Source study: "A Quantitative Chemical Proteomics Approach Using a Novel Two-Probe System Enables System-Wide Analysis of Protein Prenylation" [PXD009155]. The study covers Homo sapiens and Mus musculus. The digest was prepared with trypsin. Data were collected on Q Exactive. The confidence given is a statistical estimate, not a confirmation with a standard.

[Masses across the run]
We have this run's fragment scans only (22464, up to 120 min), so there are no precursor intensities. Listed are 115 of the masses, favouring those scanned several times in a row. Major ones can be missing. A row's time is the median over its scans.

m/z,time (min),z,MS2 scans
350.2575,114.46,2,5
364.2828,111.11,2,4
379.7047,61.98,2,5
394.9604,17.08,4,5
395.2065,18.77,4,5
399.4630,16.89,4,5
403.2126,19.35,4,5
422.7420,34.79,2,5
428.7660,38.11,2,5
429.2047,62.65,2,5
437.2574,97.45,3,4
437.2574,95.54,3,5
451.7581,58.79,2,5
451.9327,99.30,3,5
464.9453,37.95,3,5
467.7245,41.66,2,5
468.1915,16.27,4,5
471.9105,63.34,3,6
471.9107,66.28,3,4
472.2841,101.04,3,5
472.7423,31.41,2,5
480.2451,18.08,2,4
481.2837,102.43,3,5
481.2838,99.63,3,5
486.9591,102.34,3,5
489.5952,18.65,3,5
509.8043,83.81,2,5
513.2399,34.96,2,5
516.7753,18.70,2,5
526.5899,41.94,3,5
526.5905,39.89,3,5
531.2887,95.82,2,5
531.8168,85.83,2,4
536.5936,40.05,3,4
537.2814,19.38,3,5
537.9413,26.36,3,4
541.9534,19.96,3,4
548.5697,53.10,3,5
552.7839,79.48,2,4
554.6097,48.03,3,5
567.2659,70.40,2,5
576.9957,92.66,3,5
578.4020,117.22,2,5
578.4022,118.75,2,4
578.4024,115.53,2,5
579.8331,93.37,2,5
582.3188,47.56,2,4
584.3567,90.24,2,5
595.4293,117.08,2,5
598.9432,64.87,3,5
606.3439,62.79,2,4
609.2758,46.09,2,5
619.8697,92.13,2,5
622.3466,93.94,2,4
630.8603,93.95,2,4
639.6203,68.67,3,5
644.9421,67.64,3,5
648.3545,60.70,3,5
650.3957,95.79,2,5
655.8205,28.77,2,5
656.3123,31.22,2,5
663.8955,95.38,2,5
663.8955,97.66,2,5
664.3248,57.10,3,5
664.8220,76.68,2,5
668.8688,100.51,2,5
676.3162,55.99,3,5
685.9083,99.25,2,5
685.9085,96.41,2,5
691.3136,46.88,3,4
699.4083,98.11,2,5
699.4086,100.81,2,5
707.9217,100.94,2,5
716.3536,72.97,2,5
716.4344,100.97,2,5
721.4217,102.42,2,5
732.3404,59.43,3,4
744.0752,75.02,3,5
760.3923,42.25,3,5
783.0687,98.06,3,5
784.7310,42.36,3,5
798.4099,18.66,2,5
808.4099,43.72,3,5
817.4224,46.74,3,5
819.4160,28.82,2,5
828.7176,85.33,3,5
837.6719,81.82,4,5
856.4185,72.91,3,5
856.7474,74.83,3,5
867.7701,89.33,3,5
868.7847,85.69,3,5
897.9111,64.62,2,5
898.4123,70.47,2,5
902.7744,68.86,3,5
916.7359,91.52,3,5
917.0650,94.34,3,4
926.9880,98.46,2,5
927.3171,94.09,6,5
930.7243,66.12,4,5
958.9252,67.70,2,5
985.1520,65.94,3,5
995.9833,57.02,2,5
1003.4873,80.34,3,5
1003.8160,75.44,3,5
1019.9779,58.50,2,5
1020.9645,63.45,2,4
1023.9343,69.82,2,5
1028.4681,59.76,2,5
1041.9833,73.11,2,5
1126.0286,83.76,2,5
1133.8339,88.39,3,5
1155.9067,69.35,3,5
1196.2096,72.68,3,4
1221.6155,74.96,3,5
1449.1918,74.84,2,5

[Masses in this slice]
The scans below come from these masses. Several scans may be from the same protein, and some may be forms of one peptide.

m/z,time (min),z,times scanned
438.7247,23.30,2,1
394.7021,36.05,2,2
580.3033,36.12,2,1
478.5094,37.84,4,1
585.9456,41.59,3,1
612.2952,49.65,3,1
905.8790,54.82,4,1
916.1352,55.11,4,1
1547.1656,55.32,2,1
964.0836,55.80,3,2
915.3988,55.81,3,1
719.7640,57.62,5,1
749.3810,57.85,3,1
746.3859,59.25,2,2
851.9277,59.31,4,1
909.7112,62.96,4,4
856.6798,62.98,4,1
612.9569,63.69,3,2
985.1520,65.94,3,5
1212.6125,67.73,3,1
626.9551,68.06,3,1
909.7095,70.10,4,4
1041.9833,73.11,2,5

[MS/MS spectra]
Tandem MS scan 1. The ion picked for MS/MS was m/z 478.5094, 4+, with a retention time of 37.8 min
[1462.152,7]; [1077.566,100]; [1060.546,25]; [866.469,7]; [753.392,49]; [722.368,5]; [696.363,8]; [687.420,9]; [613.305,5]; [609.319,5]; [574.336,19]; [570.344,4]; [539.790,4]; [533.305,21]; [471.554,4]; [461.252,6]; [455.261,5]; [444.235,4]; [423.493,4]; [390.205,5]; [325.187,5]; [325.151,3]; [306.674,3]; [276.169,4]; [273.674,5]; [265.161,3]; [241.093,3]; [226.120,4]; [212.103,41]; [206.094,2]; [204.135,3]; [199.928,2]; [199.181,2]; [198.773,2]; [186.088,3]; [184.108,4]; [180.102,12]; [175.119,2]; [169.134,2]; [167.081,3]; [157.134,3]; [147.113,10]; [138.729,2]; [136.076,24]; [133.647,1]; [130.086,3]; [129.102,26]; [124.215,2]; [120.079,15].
Fragment assignments: 147.113 is y(1); 533.305 is y(5); 696.363 is y(6); 753.392 is y(7); 866.469 is y(8); 1077.566 is y(10); 276.169 is b(2); 461.252 is b(4); 574.336 is b(5); 687.420 is b(6); 129.102 is y(1)-18; 130.086 is y(1)-17; 1060.546 is y(10)-17; 184.108 is PN-28 internal; 186.088 is GQ internal; 212.103 is PN internal; 325.187 is PNI internal; 120.079 is immonium F; 136.076 is immonium Y
Candidate sequences:
1. FKGQILM(ox)PNIGYGSNKK (0.99)

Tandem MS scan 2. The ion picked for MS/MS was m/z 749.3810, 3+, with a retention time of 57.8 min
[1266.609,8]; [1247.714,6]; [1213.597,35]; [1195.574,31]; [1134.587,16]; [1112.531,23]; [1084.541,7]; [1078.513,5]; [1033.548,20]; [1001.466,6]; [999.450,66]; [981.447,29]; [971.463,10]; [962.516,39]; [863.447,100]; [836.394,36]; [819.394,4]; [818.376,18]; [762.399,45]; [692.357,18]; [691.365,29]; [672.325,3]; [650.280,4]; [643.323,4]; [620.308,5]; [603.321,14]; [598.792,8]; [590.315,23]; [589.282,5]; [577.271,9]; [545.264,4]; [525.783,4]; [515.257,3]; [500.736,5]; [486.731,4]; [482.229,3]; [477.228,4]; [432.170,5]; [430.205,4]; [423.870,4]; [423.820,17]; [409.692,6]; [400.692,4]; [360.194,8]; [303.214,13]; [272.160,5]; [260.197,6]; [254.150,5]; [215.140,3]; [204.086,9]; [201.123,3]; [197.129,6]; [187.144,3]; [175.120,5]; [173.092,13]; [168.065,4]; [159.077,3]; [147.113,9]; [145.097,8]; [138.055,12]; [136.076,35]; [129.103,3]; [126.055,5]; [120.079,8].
Fragment assignments: 147.113 is y(1); 260.197 is y(2); 590.315 is y(5); 691.365 is y(6); 762.399 is y(7); 863.447 is y(8); 962.516 is y(9); 1033.548 is y(10); 1134.587 is y(11); 430.205 is b(4); 577.271 is b(5); 836.394 is b(8); 999.450 is b(9); 1112.531 is b(10); 1213.597 is b(11); 692.357 is b(13)(2+); 129.103 is y(1)-18; 818.376 is b(8)-18; 409.692 is b(8)-18(2+); 981.447 is b(9)-18; 1195.574 is b(11)-18; 598.792 is b(11)-17(2+); 1266.609 is b(12)-18; 971.463 is a(9); 1084.541 is a(10); 145.097 is TA-28 internal; 159.077 is TG internal; 173.092 is TA internal; 187.144 is IT-28 internal; 197.129 is IT-18 internal; 201.123 is VT internal; 215.140 is IT internal; 254.150 is TAV-18 internal; 272.160 is TAV internal; 432.170 is TSNE internal; 120.079 is immonium F; 136.076 is immonium Y
Candidate sequences:
1. SRGEFTGTYITAVTATSNEIK (0.99)

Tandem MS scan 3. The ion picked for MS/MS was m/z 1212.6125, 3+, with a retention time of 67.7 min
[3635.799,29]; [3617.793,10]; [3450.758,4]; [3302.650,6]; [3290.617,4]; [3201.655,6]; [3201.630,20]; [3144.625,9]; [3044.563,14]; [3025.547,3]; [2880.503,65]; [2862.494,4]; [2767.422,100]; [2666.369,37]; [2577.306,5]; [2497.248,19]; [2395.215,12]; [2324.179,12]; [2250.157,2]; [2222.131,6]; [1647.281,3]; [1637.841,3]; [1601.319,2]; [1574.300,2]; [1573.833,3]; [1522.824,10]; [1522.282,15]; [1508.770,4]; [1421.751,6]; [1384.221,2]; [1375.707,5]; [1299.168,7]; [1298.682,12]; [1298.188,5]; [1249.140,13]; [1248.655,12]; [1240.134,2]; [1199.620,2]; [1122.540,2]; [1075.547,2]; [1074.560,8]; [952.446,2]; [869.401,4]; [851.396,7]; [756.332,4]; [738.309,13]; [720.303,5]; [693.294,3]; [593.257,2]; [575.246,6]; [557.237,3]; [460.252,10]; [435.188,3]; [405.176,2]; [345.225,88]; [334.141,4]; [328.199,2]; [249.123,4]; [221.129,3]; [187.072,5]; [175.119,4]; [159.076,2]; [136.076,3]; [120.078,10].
Fragment assignments: 175.119 is y(1); 1522.824 is y(13); 2324.179 is y(20); 2395.215 is y(21); 1248.655 is y(22)(2+); 1298.188 is y(23)(2+); 2666.369 is y(24); 2767.422 is y(25); 1384.221 is y(25)(2+); 2880.503 is y(26); 1522.282 is y(27)(2+); 3144.625 is y(28); 3201.655 is y(29); 1601.319 is y(29)(2+); 3302.650 is y(30); 187.072 is b(2); 334.141 is b(3); 435.188 is b(4); 593.257 is b(6); 756.332 is b(7); 869.401 is b(8); 1240.134 is y(22)-17(2+); 2577.306 is y(23)-18; 1375.707 is y(25)-17(2+); 2862.494 is y(26)-18; 3025.547 is y(27)-18; 575.246 is b(6)-18; 738.309 is b(7)-18; 851.396 is b(8)-18; 952.446 is b(9)-18; 1122.540 is b(11)-18; 3201.630 is b(30)-18; 159.076 is a(2); 221.129 is FT-28 internal; 249.123 is FT internal; 120.078 is immonium F; 136.076 is immonium Y; 1298.682 is y(23)(2+) 13C
Candidate sequences:
1. GEFTGTYITAVTATSNEIKESPLH(cam)GTQNTINKR (0.20)
2. GEFTGTYITAVTATSNEIKESPLHGTQNTINK(cam)R (0.10)
Positional isomers that this scan does not fully resolve.

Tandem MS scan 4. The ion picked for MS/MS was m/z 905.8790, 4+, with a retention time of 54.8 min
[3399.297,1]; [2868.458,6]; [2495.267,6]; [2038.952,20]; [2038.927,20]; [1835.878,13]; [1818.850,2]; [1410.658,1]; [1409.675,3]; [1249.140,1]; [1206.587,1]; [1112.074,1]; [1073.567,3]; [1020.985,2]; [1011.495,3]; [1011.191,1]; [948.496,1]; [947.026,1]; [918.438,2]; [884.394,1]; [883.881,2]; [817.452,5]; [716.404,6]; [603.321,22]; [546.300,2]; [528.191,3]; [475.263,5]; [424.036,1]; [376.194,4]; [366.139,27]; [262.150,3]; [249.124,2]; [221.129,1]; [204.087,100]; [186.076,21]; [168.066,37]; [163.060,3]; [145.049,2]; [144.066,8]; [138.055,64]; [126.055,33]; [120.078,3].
Fragment assignments: 262.150 is y(2); 376.194 is y(3); 475.263 is y(4); 546.300 is y(5); 603.321 is y(6); 716.404 is y(7); 817.452 is y(8); 948.496 is y(9); 1206.587 is y(12); 138.055 is HexNAc fragment; 144.066 is HexNAc fragment; 168.066 is HexNAc-2H2O; 186.076 is HexNAc-H2O; 204.087 is HexNAc; 366.139 is HexHexNAc; 528.191 is Hex2HexNAc; 918.438 is Y0(2+); 1835.878 is Y0; 2038.952 is Y1
Candidate sequences:
1. WTNDLGSN(HexNAc4Hex6)MTIGAVNSR (0.90)

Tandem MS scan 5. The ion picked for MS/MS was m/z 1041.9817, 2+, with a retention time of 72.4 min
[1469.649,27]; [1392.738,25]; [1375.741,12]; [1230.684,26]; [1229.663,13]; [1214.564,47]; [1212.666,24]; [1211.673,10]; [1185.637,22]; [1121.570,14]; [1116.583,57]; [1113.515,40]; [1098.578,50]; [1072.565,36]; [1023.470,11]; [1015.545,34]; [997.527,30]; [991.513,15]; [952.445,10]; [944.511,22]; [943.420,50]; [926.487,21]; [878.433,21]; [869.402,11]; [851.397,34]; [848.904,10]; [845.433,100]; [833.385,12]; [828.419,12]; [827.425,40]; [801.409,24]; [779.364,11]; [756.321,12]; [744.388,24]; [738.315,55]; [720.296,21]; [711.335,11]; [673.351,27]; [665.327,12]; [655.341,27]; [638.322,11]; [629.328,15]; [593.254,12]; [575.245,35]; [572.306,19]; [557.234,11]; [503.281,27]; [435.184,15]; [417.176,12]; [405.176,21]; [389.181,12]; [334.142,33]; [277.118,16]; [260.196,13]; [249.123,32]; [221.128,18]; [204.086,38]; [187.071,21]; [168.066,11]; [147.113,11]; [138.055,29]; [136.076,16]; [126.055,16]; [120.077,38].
Fragment assignments: 147.113 is y(1); 260.196 is y(2); 503.281 is y(4); 943.420 is y(8); 1113.515 is y(10); 1214.564 is y(11); 187.071 is b(2); 334.142 is b(3); 435.184 is b(4); 593.254 is b(6); 756.321 is b(7); 869.402 is b(8); 572.306 is y(5)-98; 673.351 is y(6)-98; 744.388 is y(7)-98; 845.433 is y(8)-98; 944.511 is y(9)-98; 1015.545 is y(10)-98; 1116.583 is y(11)-98; 1229.663 is y(12)-98; 1392.738 is y(13)-98; 417.176 is b(4)-18; 575.245 is b(6)-18; 738.315 is b(7)-18; 851.397 is b(8)-18; 952.445 is b(9)-18; 1023.470 is b(10)-18; 221.128 is FT-28 internal; 249.123 is FT internal; 277.118 is EF internal; 136.076 is immonium Y
Candidate sequences:
1. GEFTGTYITAVTATS(ph)NEIK (0.95)

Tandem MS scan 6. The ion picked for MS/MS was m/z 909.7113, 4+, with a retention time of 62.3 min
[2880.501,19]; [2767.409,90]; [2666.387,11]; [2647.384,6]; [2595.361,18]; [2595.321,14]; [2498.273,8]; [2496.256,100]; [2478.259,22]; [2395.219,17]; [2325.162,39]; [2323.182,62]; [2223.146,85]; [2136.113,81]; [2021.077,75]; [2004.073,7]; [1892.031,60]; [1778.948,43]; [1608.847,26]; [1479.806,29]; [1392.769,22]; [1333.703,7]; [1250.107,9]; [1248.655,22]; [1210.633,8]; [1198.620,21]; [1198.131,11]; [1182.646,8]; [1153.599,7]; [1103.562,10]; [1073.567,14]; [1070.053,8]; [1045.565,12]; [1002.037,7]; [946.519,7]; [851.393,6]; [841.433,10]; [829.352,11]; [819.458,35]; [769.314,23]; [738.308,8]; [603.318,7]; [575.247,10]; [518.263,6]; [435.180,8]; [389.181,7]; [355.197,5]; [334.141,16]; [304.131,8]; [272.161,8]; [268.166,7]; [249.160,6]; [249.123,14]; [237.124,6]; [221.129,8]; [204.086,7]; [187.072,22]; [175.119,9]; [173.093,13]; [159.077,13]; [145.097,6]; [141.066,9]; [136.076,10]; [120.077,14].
Fragment assignments: 175.119 is y(1); 2136.113 is y(18); 2223.146 is y(19); 2395.219 is y(21); 1198.131 is y(21)(2+); 2496.256 is y(22); 1248.655 is y(22)(2+); 2595.361 is y(23); 2666.387 is y(24); 1333.703 is y(24)(2+); 2767.409 is y(25); 2880.501 is y(26); 187.072 is b(2); 334.141 is b(3); 435.180 is b(4); 2004.073 is y(17)-18; 1103.562 is y(19)-17(2+); 1153.599 is y(20)-18(2+); 2478.259 is y(22)-18; 575.247 is b(6)-18; 738.308 is b(7)-18; 851.393 is b(8)-18; 159.077 is a(2); 145.097 is TA-28 internal; 173.093 is TA internal; 221.129 is FT-28 internal; 249.123 is FT internal; 272.161 is TAV internal; 136.076 is immonium Y
Candidate sequences:
1. GEFTGTYITAVTATSNEIKESPLH(cam)GTQNTINKR (0.15)
2. GEFTGTYITAVTATSNEIKESPLHGTQNTINK(cam)R (0.10)
3. GEFTGTYITAVTATSNEIK(cam)ESPLHGTQNTINKR (0.10)
Positional isomers that this scan does not fully resolve.

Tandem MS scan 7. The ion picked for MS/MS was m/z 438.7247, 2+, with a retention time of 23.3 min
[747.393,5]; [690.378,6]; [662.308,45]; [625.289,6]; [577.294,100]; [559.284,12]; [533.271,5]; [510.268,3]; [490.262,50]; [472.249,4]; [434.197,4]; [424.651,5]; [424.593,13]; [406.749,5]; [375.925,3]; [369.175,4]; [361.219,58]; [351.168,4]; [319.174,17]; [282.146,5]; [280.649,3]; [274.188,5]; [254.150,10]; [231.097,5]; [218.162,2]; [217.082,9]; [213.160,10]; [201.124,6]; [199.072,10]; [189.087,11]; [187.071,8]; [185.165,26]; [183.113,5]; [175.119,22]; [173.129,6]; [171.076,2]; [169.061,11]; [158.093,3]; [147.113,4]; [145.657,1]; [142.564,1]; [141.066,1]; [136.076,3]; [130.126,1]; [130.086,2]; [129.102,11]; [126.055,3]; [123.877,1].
Fragment assignments: 175.119 is y(1); 274.188 is y(2); 361.219 is y(3); 490.262 is y(4); 577.294 is y(5); 690.378 is y(6); 747.393 is y(7); 187.071 is b(2); 158.093 is y(1)-17; 472.249 is y(4)-18; 559.284 is y(5)-18; 169.061 is b(2)-18; 282.146 is b(3)-18; 369.175 is b(4)-18; 173.129 is LS-28 internal; 183.113 is LS-18 internal; 189.087 is SE-28 internal; 199.072 is SE-18 internal; 201.124 is LS internal; 217.082 is SE internal
Candidate sequences:
1. EGLSESVR (0.99)

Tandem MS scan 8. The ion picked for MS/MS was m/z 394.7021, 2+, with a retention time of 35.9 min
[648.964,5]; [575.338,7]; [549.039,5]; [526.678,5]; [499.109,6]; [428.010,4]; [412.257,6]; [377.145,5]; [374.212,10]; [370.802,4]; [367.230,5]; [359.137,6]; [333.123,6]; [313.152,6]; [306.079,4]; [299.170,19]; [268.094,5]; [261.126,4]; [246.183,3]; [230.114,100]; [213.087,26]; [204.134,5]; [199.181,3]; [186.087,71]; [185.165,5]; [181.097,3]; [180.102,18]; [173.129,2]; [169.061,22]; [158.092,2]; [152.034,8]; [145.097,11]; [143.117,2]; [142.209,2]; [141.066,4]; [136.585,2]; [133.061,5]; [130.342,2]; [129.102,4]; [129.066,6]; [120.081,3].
Fragment assignments: 133.061 is y(1); 230.114 is y(2); 377.145 is y(3); 186.087 is b(2); 299.170 is b(3); 412.257 is b(4); 213.087 is y(2)-17; 313.152 is y(3)-64; 359.137 is y(3)-18; 169.061 is b(2)-17; 158.092 is a(2); 261.126 is LM(ox) internal; 374.212 is ILM(ox) internal
Candidate sequences:
1. GQILM(ox)PN (0.98)

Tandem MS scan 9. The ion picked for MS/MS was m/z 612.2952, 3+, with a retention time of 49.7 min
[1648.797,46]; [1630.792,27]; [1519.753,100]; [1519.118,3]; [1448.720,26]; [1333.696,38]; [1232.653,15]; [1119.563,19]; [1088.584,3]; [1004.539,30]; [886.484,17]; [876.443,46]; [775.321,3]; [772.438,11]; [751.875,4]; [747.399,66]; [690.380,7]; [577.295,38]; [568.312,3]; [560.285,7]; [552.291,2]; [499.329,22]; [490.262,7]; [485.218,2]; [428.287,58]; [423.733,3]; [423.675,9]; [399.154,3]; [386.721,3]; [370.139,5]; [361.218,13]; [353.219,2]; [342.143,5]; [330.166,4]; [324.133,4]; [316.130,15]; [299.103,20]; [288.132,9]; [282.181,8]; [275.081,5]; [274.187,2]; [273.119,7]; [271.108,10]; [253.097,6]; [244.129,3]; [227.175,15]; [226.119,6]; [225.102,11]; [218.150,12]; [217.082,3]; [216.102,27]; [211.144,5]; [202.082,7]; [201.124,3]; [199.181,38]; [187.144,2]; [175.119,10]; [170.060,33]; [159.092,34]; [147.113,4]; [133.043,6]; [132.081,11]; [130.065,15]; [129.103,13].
Relative to scan 7, this peptide measures about 958.43 Da heavier. Recurring here: scan 7's y(1), y(2), y(3), y(4), y(5), y(6) and y(7).
Fragment assignments: 175.119 is y(1); 274.187 is y(2); 361.218 is y(3); 490.262 is y(4); 577.295 is y(5); 690.380 is y(6); 747.399 is y(7); 876.443 is y(8); 1004.539 is y(9); 1119.563 is y(10); 560.285 is y(10)(2+); 1232.653 is y(11); 1333.696 is y(12); 1448.720 is y(13); 1519.753 is y(14); 1648.797 is y(15); 316.130 is b(2); 751.875 is y(14)-17(2+); 1630.792 is y(15)-18; 288.132 is a(2); 201.124 is LS internal; 217.082 is DT internal; 244.129 is DK internal; 330.166 is DTL internal; 159.092 is immonium W
Candidate sequences:
1. WEADTLDKEGLSESVR (0.90)

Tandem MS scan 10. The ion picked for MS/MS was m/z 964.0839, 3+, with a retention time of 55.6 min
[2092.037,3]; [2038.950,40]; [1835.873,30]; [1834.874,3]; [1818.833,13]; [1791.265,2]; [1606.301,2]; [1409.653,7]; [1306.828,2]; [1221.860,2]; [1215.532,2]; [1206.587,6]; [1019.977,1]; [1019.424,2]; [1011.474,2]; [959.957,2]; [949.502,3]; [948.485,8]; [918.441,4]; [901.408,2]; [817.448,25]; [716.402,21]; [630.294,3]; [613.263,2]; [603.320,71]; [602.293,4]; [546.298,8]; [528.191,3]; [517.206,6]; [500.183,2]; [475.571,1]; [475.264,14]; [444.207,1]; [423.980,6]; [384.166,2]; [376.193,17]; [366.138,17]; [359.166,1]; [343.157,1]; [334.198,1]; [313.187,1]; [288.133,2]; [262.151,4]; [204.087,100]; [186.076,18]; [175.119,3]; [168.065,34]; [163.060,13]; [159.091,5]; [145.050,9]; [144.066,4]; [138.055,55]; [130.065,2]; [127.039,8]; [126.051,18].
Fragment assignments: 175.119 is y(1); 262.151 is y(2); 376.193 is y(3); 475.264 is y(4); 546.298 is y(5); 603.320 is y(6); 716.402 is y(7); 817.448 is y(8); 948.485 is y(9); 1206.587 is y(12); 288.133 is b(2); 517.206 is b(4); 630.294 is b(5); 1019.424 is b(9); 359.166 is y(3)-17; 384.166 is b(3)-18; 500.183 is b(4)-17; 613.263 is b(5)-17; 1215.532 is b(11)-18; 602.293 is a(5); 138.055 is HexNAc fragment; 144.066 is HexNAc fragment; 168.065 is HexNAc-2H2O; 186.076 is HexNAc-H2O; 204.087 is HexNAc; 366.138 is HexHexNAc; 528.191 is Hex2HexNAc; 918.441 is Y0(2+); 1019.977 is Y1(2+); 1835.873 is Y0; 2038.950 is Y1; 444.207 is TNDL internal; 159.091 is immonium W
Candidate sequences:
1. WTNDLGSN(HexNAc2Hex4)MTIGAVNSR (0.90)

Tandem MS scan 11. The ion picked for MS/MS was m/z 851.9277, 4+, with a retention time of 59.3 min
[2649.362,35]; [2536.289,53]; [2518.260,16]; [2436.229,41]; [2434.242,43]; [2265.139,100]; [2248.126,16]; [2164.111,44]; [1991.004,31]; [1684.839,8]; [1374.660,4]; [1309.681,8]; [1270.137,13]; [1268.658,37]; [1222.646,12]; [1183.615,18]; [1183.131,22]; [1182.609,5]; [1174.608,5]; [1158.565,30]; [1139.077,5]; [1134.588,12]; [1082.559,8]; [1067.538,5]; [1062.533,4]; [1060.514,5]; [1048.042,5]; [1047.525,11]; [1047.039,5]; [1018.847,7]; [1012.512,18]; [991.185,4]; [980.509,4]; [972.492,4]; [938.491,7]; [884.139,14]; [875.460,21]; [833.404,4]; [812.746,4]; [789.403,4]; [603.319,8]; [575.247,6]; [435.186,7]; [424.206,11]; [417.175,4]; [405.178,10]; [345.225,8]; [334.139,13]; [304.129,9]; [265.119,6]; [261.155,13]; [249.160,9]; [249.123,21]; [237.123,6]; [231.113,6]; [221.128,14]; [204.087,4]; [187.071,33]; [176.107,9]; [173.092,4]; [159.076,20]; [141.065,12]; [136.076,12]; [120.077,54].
Fragment assignments: 261.155 is y(2); 875.460 is y(8); 1012.512 is y(9); 1222.646 is y(11); 1309.681 is y(12); 1047.039 is y(19)(2+); 2164.111 is y(20); 1082.559 is y(20)(2+); 2265.139 is y(21); 1182.609 is y(22)(2+); 2536.289 is y(24); 1268.658 is y(24)(2+); 2649.362 is y(25); 187.071 is b(2); 334.139 is b(3); 435.186 is b(4); 603.319 is y(11)-17(2+); 2248.126 is y(21)-17; 2518.260 is y(24)-18; 417.175 is b(4)-18; 575.247 is b(6)-18; 159.076 is a(2); 173.092 is TA internal; 221.128 is FT-28 internal; 231.113 is FT-18 internal; 237.123 is TY-28 internal; 249.123 is FT internal; 265.119 is TY internal; 136.076 is immonium Y
Candidate sequences:
1. GEFTGTYITAVTATS(-h2o)NEIKESPLHGTQNTINK (0.10)
2. GEFTGTYITAVTATSNEIKE(-h2o)SPLHGTQNTINK (0.10)
3. GEFTGTYITAVTATSNE(-h2o)IKESPLHGTQNTINK (0.10)
4. GEFTGTYITAVTAT(-h2o)SNEIKESPLHGTQNTINK (0.05)
Positional isomers that this scan does not fully resolve.

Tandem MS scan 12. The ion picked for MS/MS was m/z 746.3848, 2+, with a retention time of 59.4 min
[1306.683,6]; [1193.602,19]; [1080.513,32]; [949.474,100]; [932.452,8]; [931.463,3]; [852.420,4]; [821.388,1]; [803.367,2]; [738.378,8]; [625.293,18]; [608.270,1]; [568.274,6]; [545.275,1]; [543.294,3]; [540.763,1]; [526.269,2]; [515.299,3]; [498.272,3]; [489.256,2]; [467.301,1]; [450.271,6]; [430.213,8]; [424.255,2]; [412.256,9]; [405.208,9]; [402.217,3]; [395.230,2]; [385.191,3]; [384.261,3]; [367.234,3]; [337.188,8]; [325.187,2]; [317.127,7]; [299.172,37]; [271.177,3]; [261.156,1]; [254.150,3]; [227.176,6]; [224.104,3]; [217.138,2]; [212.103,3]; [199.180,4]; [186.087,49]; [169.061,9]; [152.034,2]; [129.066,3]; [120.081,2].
Relative to scan 8, this peptide measures about 703.37 Da heavier. Recurring here: scan 8's b(2), b(3) and b(4). Moved by the same mass: scan 8's y(3) to 1080.513 (y(10) here).
Fragment assignments: 261.156 is y(2); 405.208 is y(4); 568.274 is y(5); 625.293 is y(6); 738.378 is y(7); 852.420 is y(8); 949.474 is y(9); 1080.513 is y(10); 540.763 is y(10)(2+); 1193.602 is y(11); 1306.683 is y(12); 186.087 is b(2); 299.172 is b(3); 412.256 is b(4); 543.294 is b(5); 608.270 is y(6)-17; 931.463 is y(9)-18; 932.452 is y(9)-17; 169.061 is b(2)-17; 395.230 is b(4)-17; 526.269 is b(5)-17; 271.177 is a(3); 384.261 is a(4); 515.299 is a(5); 199.180 is IL-28 internal; 212.103 is PN internal; 227.176 is IL internal; 325.187 is PNI internal; 545.275 is PNIGY internal
Candidate sequences:
1. GQILMPNIGYGSNK (0.99)

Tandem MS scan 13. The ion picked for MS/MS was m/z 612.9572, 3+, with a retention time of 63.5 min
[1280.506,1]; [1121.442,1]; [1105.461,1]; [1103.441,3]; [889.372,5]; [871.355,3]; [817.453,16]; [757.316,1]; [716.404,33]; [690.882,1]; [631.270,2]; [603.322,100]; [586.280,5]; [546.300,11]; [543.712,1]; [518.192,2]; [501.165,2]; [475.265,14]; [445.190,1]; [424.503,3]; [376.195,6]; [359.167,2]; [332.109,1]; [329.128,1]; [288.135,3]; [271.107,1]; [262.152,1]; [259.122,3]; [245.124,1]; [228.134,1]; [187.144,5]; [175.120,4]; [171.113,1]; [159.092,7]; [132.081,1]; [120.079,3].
Fragment assignments: 175.120 is y(1); 262.152 is y(2); 376.195 is y(3); 475.265 is y(4); 546.300 is y(5); 603.322 is y(6); 716.404 is y(7); 817.453 is y(8); 288.135 is b(2); 518.192 is b(4); 631.270 is b(5); 889.372 is b(8); 245.124 is y(2)-17; 359.167 is y(3)-17; 501.165 is b(4)-17; 757.316 is b(7)-18; 871.355 is b(8)-18; 1103.441 is b(10)-18; 171.113 is LG internal; 228.134 is GAV internal; 332.109 is TN(deam)D internal; 445.190 is TN(deam)DL internal; 159.092 is immonium W
Candidate sequences:
1. WTN(deam)DLGSNMTIGAVNSR (0.95)

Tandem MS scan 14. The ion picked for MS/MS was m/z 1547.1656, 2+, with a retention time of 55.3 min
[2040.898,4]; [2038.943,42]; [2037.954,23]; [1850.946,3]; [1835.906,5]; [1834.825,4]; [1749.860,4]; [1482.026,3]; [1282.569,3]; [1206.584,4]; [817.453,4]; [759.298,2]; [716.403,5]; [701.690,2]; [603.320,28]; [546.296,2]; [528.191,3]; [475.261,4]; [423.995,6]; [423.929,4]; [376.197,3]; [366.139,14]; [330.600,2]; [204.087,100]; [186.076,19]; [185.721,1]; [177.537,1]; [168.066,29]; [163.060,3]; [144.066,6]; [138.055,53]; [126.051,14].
Fragment assignments: none made
Candidate sequences: no confident match

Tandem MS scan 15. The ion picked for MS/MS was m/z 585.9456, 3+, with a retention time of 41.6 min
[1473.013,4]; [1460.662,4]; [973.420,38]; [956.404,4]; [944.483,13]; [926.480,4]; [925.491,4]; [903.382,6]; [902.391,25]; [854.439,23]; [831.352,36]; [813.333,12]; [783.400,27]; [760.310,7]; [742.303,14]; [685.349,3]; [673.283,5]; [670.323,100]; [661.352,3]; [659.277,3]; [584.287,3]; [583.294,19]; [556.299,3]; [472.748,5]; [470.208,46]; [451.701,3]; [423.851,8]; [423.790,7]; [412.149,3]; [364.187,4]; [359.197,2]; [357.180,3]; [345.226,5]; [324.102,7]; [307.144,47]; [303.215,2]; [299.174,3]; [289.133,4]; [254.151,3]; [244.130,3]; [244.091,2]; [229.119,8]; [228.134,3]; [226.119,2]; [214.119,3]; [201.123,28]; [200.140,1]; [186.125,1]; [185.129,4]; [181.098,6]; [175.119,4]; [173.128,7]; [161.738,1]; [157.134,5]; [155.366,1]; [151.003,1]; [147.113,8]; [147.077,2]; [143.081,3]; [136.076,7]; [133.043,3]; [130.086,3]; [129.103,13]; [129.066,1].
Fragment assignments: 147.113 is y(1); 307.144 is y(2); 470.208 is y(3); 583.294 is y(4); 670.323 is y(5); 783.400 is y(6); 854.439 is y(7); 925.491 is y(8); 244.130 is b(2); 673.283 is b(6); 760.310 is b(7); 831.352 is b(8); 902.391 is b(9); 451.701 is b(9)(2+); 973.420 is b(10); 129.103 is y(1)-18; 130.086 is y(1)-17; 289.133 is y(2)-18; 226.119 is b(2)-18; 742.303 is b(7)-18; 813.333 is b(8)-18; 956.404 is b(10)-17; 143.081 is AA internal; 157.134 is AL-28 internal; 173.128 is LS-28 internal; 185.129 is AL internal; 201.123 is LS internal; 214.119 is AAA internal; 244.091 is DQ internal; 324.102 is YC(cam) internal; 364.187 is SLY internal; 133.043 is immonium C(cam); 136.076 is immonium Y
Candidate sequences:
1. KDQEGDSAAALSLYC(cam)K (0.99)

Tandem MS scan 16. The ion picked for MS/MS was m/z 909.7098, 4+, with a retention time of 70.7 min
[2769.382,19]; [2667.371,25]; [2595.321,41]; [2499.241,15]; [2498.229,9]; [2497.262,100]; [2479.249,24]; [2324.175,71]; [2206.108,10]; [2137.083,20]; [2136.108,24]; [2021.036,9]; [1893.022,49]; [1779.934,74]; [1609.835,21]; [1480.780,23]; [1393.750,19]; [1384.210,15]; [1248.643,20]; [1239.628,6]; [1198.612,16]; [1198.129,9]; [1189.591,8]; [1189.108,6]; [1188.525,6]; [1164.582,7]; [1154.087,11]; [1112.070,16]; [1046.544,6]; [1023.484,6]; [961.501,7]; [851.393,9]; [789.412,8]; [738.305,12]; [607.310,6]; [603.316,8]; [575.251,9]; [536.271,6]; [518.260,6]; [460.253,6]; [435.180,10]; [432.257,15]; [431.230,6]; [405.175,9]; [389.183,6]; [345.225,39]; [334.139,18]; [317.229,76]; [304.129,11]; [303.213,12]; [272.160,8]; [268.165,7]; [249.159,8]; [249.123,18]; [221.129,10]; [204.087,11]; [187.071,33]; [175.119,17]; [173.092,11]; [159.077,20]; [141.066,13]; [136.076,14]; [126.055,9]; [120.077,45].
Fragment assignments: 175.119 is y(1); 303.213 is y(2); 1779.934 is y(15); 1893.022 is y(16); 2136.108 is y(18); 1112.070 is y(19)(2+); 2324.175 is y(20); 1198.129 is y(21)(2+); 1248.643 is y(22)(2+); 2595.321 is y(23); 1384.210 is y(25)(2+); 187.071 is b(2); 334.139 is b(3); 435.180 is b(4); 2206.108 is y(19)-17; 1154.087 is y(20)-17(2+); 1189.108 is y(21)-18(2+); 1189.591 is y(21)-17(2+); 2479.249 is y(22)-17; 1239.628 is y(22)-18(2+); 575.251 is b(6)-18; 738.305 is b(7)-18; 851.393 is b(8)-18; 1023.484 is b(10)-18; 159.077 is a(2); 173.092 is TA internal; 221.129 is FT-28 internal; 249.123 is FT internal; 272.160 is TAV internal; 136.076 is immonium Y
Candidate sequences:
1. GEFTGTYITAVTATSNEIKESPLH(cam)GTQNTINKR (0.20)
2. GEFTGTYITAVTATSNEIK(cam)ESPLHGTQNTINKR (0.10)
Positional isomers that this scan does not fully resolve.

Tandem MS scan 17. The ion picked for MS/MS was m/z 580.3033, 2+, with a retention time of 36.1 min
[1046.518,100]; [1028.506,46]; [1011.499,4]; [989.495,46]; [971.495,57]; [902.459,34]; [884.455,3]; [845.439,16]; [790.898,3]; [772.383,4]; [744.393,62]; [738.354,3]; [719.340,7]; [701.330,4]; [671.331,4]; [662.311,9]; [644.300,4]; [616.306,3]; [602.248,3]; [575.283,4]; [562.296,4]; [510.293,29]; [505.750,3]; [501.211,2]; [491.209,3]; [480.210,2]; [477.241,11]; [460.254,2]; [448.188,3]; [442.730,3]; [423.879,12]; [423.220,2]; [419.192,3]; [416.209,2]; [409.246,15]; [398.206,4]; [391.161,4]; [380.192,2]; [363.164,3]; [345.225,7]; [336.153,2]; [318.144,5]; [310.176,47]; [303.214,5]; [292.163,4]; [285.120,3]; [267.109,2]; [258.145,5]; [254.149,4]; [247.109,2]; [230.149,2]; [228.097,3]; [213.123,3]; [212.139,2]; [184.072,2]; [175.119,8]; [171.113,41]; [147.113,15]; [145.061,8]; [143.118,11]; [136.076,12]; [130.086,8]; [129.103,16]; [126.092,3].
Fragment assignments: 147.113 is y(1); 310.176 is y(2); 409.246 is y(3); 510.293 is y(4); 744.393 is y(6); 845.439 is y(7); 423.220 is y(7)(2+); 902.459 is y(8); 989.495 is y(9); 1046.518 is y(10); 171.113 is b(2); 258.145 is b(3); 416.209 is b(5); 129.103 is y(1)-18; 130.086 is y(1)-17; 292.163 is y(2)-18; 884.455 is y(8)-18; 442.730 is y(8)-18(2+); 971.495 is y(9)-18; 1028.506 is y(10)-18; 398.206 is b(5)-18; 143.118 is a(2); 230.149 is a(3); 145.061 is GS internal; 318.144 is TYA-18 internal; 336.153 is TYA internal; 136.076 is immonium Y
Candidate sequences:
1. LGSGTYATVYK (0.99)

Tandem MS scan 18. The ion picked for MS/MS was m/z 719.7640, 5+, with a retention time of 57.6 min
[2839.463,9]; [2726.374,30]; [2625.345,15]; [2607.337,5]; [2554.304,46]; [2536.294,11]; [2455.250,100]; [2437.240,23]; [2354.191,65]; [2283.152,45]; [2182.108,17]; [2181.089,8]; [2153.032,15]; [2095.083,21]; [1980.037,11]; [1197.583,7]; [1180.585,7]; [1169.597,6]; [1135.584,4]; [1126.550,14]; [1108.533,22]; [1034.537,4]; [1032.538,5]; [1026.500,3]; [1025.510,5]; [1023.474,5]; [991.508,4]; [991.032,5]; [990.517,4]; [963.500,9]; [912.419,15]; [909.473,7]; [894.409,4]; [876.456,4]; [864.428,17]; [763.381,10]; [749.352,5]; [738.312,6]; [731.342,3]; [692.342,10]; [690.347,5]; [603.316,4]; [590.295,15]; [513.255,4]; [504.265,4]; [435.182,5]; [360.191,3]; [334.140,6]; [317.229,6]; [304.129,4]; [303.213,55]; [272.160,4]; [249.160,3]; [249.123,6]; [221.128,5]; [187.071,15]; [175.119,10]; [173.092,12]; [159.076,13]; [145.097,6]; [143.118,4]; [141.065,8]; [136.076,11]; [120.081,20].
Fragment assignments: 175.119 is y(1); 303.213 is y(2); 991.032 is y(17)(2+); 2095.083 is y(18); 2182.108 is y(19); 2283.152 is y(20); 2354.191 is y(21); 2455.250 is y(22); 2554.304 is y(23); 2625.345 is y(24); 2726.374 is y(25); 909.473 is y(25)(3+); 2839.463 is y(26); 187.071 is b(2); 334.140 is b(3); 435.182 is b(4); 2437.240 is y(22)-18; 2536.294 is y(23)-18; 2607.337 is y(24)-18; 738.312 is b(7)-18; 1023.474 is b(10)-18; 1197.583 is b(23)-17(2+); 159.076 is a(2); 145.097 is TA-28 internal; 173.092 is TA internal; 221.128 is FT-28 internal; 249.123 is FT internal; 272.160 is TAV internal; 120.081 is immonium F; 136.076 is immonium Y
Candidate sequences:
1. GEFTGTYITAVTATSNEIKESPLH(ox)GTQNTINKR (0.25)
2. GEFTGTYITAVTATSNEIKESP(ox)LHGTQNTINKR (0.10)
Positional isomers that this scan does not fully resolve.

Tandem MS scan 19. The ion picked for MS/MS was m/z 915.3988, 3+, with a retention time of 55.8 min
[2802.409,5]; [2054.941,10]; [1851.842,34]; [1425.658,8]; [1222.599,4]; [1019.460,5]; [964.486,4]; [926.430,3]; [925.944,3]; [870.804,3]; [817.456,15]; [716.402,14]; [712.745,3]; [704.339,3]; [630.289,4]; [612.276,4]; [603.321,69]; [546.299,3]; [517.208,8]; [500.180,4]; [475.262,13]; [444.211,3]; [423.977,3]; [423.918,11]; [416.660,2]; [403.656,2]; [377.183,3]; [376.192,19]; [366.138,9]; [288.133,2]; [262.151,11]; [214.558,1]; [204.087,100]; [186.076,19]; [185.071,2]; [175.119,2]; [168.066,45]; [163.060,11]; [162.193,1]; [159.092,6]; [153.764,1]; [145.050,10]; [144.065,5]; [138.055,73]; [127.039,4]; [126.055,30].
Fragment assignments: 175.119 is y(1); 262.151 is y(2); 376.192 is y(3); 475.262 is y(4); 546.299 is y(5); 603.321 is y(6); 716.402 is y(7); 817.456 is y(8); 964.486 is y(9); 1222.599 is y(12); 288.133 is b(2); 517.208 is b(4); 630.289 is b(5); 500.180 is b(4)-17; 138.055 is HexNAc fragment; 144.065 is HexNAc fragment; 168.066 is HexNAc-2H2O; 186.076 is HexNAc-H2O; 204.087 is HexNAc; 366.138 is HexHexNAc; 926.430 is Y0(2+); 1851.842 is Y0; 2054.941 is Y1; 444.211 is TNDL internal; 159.092 is immonium W
Candidate sequences:
1. WTNDLGSN(HexNAc2Hex3)M(ox)TIGAVNSR (0.90)

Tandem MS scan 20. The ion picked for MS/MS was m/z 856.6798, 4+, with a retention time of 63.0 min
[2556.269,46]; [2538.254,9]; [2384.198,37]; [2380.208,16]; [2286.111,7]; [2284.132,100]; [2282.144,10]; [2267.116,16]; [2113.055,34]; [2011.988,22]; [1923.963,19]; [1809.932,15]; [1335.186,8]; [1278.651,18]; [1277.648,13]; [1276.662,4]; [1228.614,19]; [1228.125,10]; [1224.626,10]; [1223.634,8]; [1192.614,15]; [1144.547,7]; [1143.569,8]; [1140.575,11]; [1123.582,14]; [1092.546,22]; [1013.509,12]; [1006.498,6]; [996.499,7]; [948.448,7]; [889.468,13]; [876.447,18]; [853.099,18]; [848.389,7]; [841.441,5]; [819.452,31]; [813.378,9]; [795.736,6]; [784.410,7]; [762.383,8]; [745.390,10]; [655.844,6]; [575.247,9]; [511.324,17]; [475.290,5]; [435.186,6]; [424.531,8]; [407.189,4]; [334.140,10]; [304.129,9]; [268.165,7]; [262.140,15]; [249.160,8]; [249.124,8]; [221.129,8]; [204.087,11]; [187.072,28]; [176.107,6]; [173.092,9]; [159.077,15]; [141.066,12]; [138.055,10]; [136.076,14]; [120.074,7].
Fragment assignments: 262.140 is y(2); 876.447 is y(8); 1013.509 is y(9); 1223.634 is y(11); 655.844 is y(12)(2+); 784.410 is y(14)(2+); 1809.932 is y(16); 1923.963 is y(17); 2284.132 is y(21); 187.072 is b(2); 334.140 is b(3); 435.186 is b(4); 1140.575 is b(11); 2267.116 is y(21)-17; 2538.254 is y(24)-17; 575.247 is b(6)-18; 159.077 is a(2); 136.076 is immonium Y
Candidate sequences:
1. GEFTGTYITAVTATSNEIKESPLHGTQNTIN(deam)K (0.50)
2. GEFTGTYITAVTATSNEIKESPLHGTQN(deam)TINK (0.30)
3. GEFTGTYITAVTATSNEIKESPLHGTQ(deam)NTINK (0.05)
Positional isomers that this scan does not fully resolve.

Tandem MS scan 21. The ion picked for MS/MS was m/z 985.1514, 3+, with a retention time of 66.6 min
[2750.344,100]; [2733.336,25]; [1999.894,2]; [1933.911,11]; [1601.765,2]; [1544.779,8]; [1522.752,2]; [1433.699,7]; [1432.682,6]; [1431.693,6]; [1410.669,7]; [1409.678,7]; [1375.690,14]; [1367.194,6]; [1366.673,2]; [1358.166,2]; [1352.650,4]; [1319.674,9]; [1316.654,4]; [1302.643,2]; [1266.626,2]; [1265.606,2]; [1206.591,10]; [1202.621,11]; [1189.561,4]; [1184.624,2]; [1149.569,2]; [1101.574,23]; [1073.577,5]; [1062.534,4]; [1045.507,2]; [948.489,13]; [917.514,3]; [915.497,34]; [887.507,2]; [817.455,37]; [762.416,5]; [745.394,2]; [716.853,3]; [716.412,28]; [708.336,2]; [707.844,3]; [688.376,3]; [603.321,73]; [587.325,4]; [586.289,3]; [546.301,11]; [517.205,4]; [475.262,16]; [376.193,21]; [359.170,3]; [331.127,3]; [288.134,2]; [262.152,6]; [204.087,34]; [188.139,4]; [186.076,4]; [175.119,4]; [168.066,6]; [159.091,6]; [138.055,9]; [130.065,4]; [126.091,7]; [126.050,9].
Fragment assignments: none made
Candidate sequences: not identified

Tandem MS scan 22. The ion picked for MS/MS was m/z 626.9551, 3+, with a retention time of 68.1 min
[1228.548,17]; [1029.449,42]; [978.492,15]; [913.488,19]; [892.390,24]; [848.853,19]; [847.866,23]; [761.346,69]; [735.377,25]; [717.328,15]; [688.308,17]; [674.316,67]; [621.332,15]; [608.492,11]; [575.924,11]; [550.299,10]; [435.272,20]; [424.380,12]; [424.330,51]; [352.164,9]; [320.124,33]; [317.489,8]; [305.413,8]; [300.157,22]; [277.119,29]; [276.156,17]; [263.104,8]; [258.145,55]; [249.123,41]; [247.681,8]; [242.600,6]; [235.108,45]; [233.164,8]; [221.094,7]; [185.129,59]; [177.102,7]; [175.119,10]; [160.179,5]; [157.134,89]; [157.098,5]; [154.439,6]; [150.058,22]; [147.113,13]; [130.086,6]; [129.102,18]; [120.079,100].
Fragment assignments: 147.113 is y(1); 276.156 is y(2); 674.316 is y(5); 761.346 is y(6); 892.390 is y(7); 1029.449 is y(8); 1228.548 is y(10); 688.308 is y(11)(2+); 847.866 is y(14)(2+); 185.129 is b(2); 300.157 is b(3); 129.102 is y(1)-18; 130.086 is y(1)-17; 258.145 is y(2)-18; 157.134 is a(2); 235.108 is DF-28 internal; 263.104 is DF internal; 320.124 is DFG internal; 352.164 is FGF internal; 120.079 is immonium F
Candidate sequences:
1. LADFGFAQHMSPWDEK (0.99)

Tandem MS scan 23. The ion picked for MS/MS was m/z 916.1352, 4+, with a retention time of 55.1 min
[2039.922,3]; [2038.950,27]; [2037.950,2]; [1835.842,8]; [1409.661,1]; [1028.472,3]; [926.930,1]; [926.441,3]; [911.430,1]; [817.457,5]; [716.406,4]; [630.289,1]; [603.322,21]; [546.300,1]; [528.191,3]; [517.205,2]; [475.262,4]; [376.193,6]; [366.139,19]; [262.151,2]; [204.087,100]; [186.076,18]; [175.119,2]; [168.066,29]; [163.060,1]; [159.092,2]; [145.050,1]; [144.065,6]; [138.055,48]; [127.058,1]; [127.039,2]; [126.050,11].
Fragment assignments: none made
Candidate sequences: none found

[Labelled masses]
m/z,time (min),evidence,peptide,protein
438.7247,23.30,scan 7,EGLSESVR,ULK3
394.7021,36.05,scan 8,GQILM(ox)PN,RPL32 (or a close relative)
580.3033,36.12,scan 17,LGSGTYATVYK,ULK3
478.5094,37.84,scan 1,FKGQILM(ox)PNIGYGSNKK,RPL32
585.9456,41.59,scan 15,KDQEGDSAAALSLYC(cam)K,ULK3
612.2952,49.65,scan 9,WEADTLDKEGLSESVR,ULK3
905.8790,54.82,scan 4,WTNDLGSN(HexNAc4Hex6)MTIGAVNSR,"AVD of Gallus gallus, a contaminant"
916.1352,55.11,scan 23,unlabelled,-
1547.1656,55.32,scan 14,unlabelled,-
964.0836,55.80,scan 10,WTNDLGSN(HexNAc2Hex4)MTIGAVNSR,"AVD of Gallus gallus, a contaminant"
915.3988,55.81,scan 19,WTNDLGSN(HexNAc2Hex3)M(ox)TIGAVNSR,"AVD of Gallus gallus, a contaminant"
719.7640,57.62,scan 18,GEFTGTYITAVTATSNEIKESPLH(ox)GTQNTINKR (only a guess),"AVD of Gallus gallus, a contaminant, if the peptide is right"
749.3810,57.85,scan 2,SRGEFTGTYITAVTATSNEIK,"AVD of Gallus gallus, a contaminant"
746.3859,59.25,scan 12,GQILMPNIGYGSNK,RPL32
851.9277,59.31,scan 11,GEFTGTYITAVTATS(-h2o)NEIKESPLHGTQNTINK (only a guess),"AVD of Gallus gallus, a contaminant, if the peptide is right"
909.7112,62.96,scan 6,GEFTGTYITAVTATSNEIKESPLH(cam)GTQNTINKR (only a guess),"AVD of Gallus gallus, a contaminant, if the peptide is right"
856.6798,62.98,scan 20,GEFTGTYITAVTATSNEIKESPLHGTQNTIN(deam)K (site uncertain),"AVD of Gallus gallus, a contaminant"
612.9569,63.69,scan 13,WTN(deam)DLGSNMTIGAVNSR,"AVD of Gallus gallus, a contaminant"
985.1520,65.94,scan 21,unlabelled,-
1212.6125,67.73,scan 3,GEFTGTYITAVTATSNEIKESPLH(cam)GTQNTINKR (only a guess),"AVD of Gallus gallus, a contaminant, if the peptide is right"
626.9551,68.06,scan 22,LADFGFAQHMSPWDEK,ULK3
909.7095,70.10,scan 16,GEFTGTYITAVTATSNEIKESPLH(cam)GTQNTINKR (only a guess),"AVD of Gallus gallus, a contaminant, if the peptide is right"
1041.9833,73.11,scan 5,GEFTGTYITAVTATS(ph)NEIK,"AVD of Gallus gallus, a contaminant"

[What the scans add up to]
- Scans 1, 8 and 12: 3 peptides of Large ribosomal subunit protein eL32 (RPL32, P62910). These scans cover residues 49-65 of its 135 residues. 1 of the peptides could also come from a close relative.
- Scans 2, 4, 5, 10, 13, 19 and 20: 4 peptides of Avidin (AVD, P02701, Gallus gallus), a common contaminant. These scans cover residues 34-82 of its 152 residues. Scans 3, 6, 11, 16 and 18 may belong here too.
- Scans 7, 9, 15, 17 and 22: 5 peptides of Serine/threonine-protein kinase ULK3 (ULK3, Q6PHR2). These scans cover residues 20-30, 155-170, 294-309 and 451-466 of its 472 residues.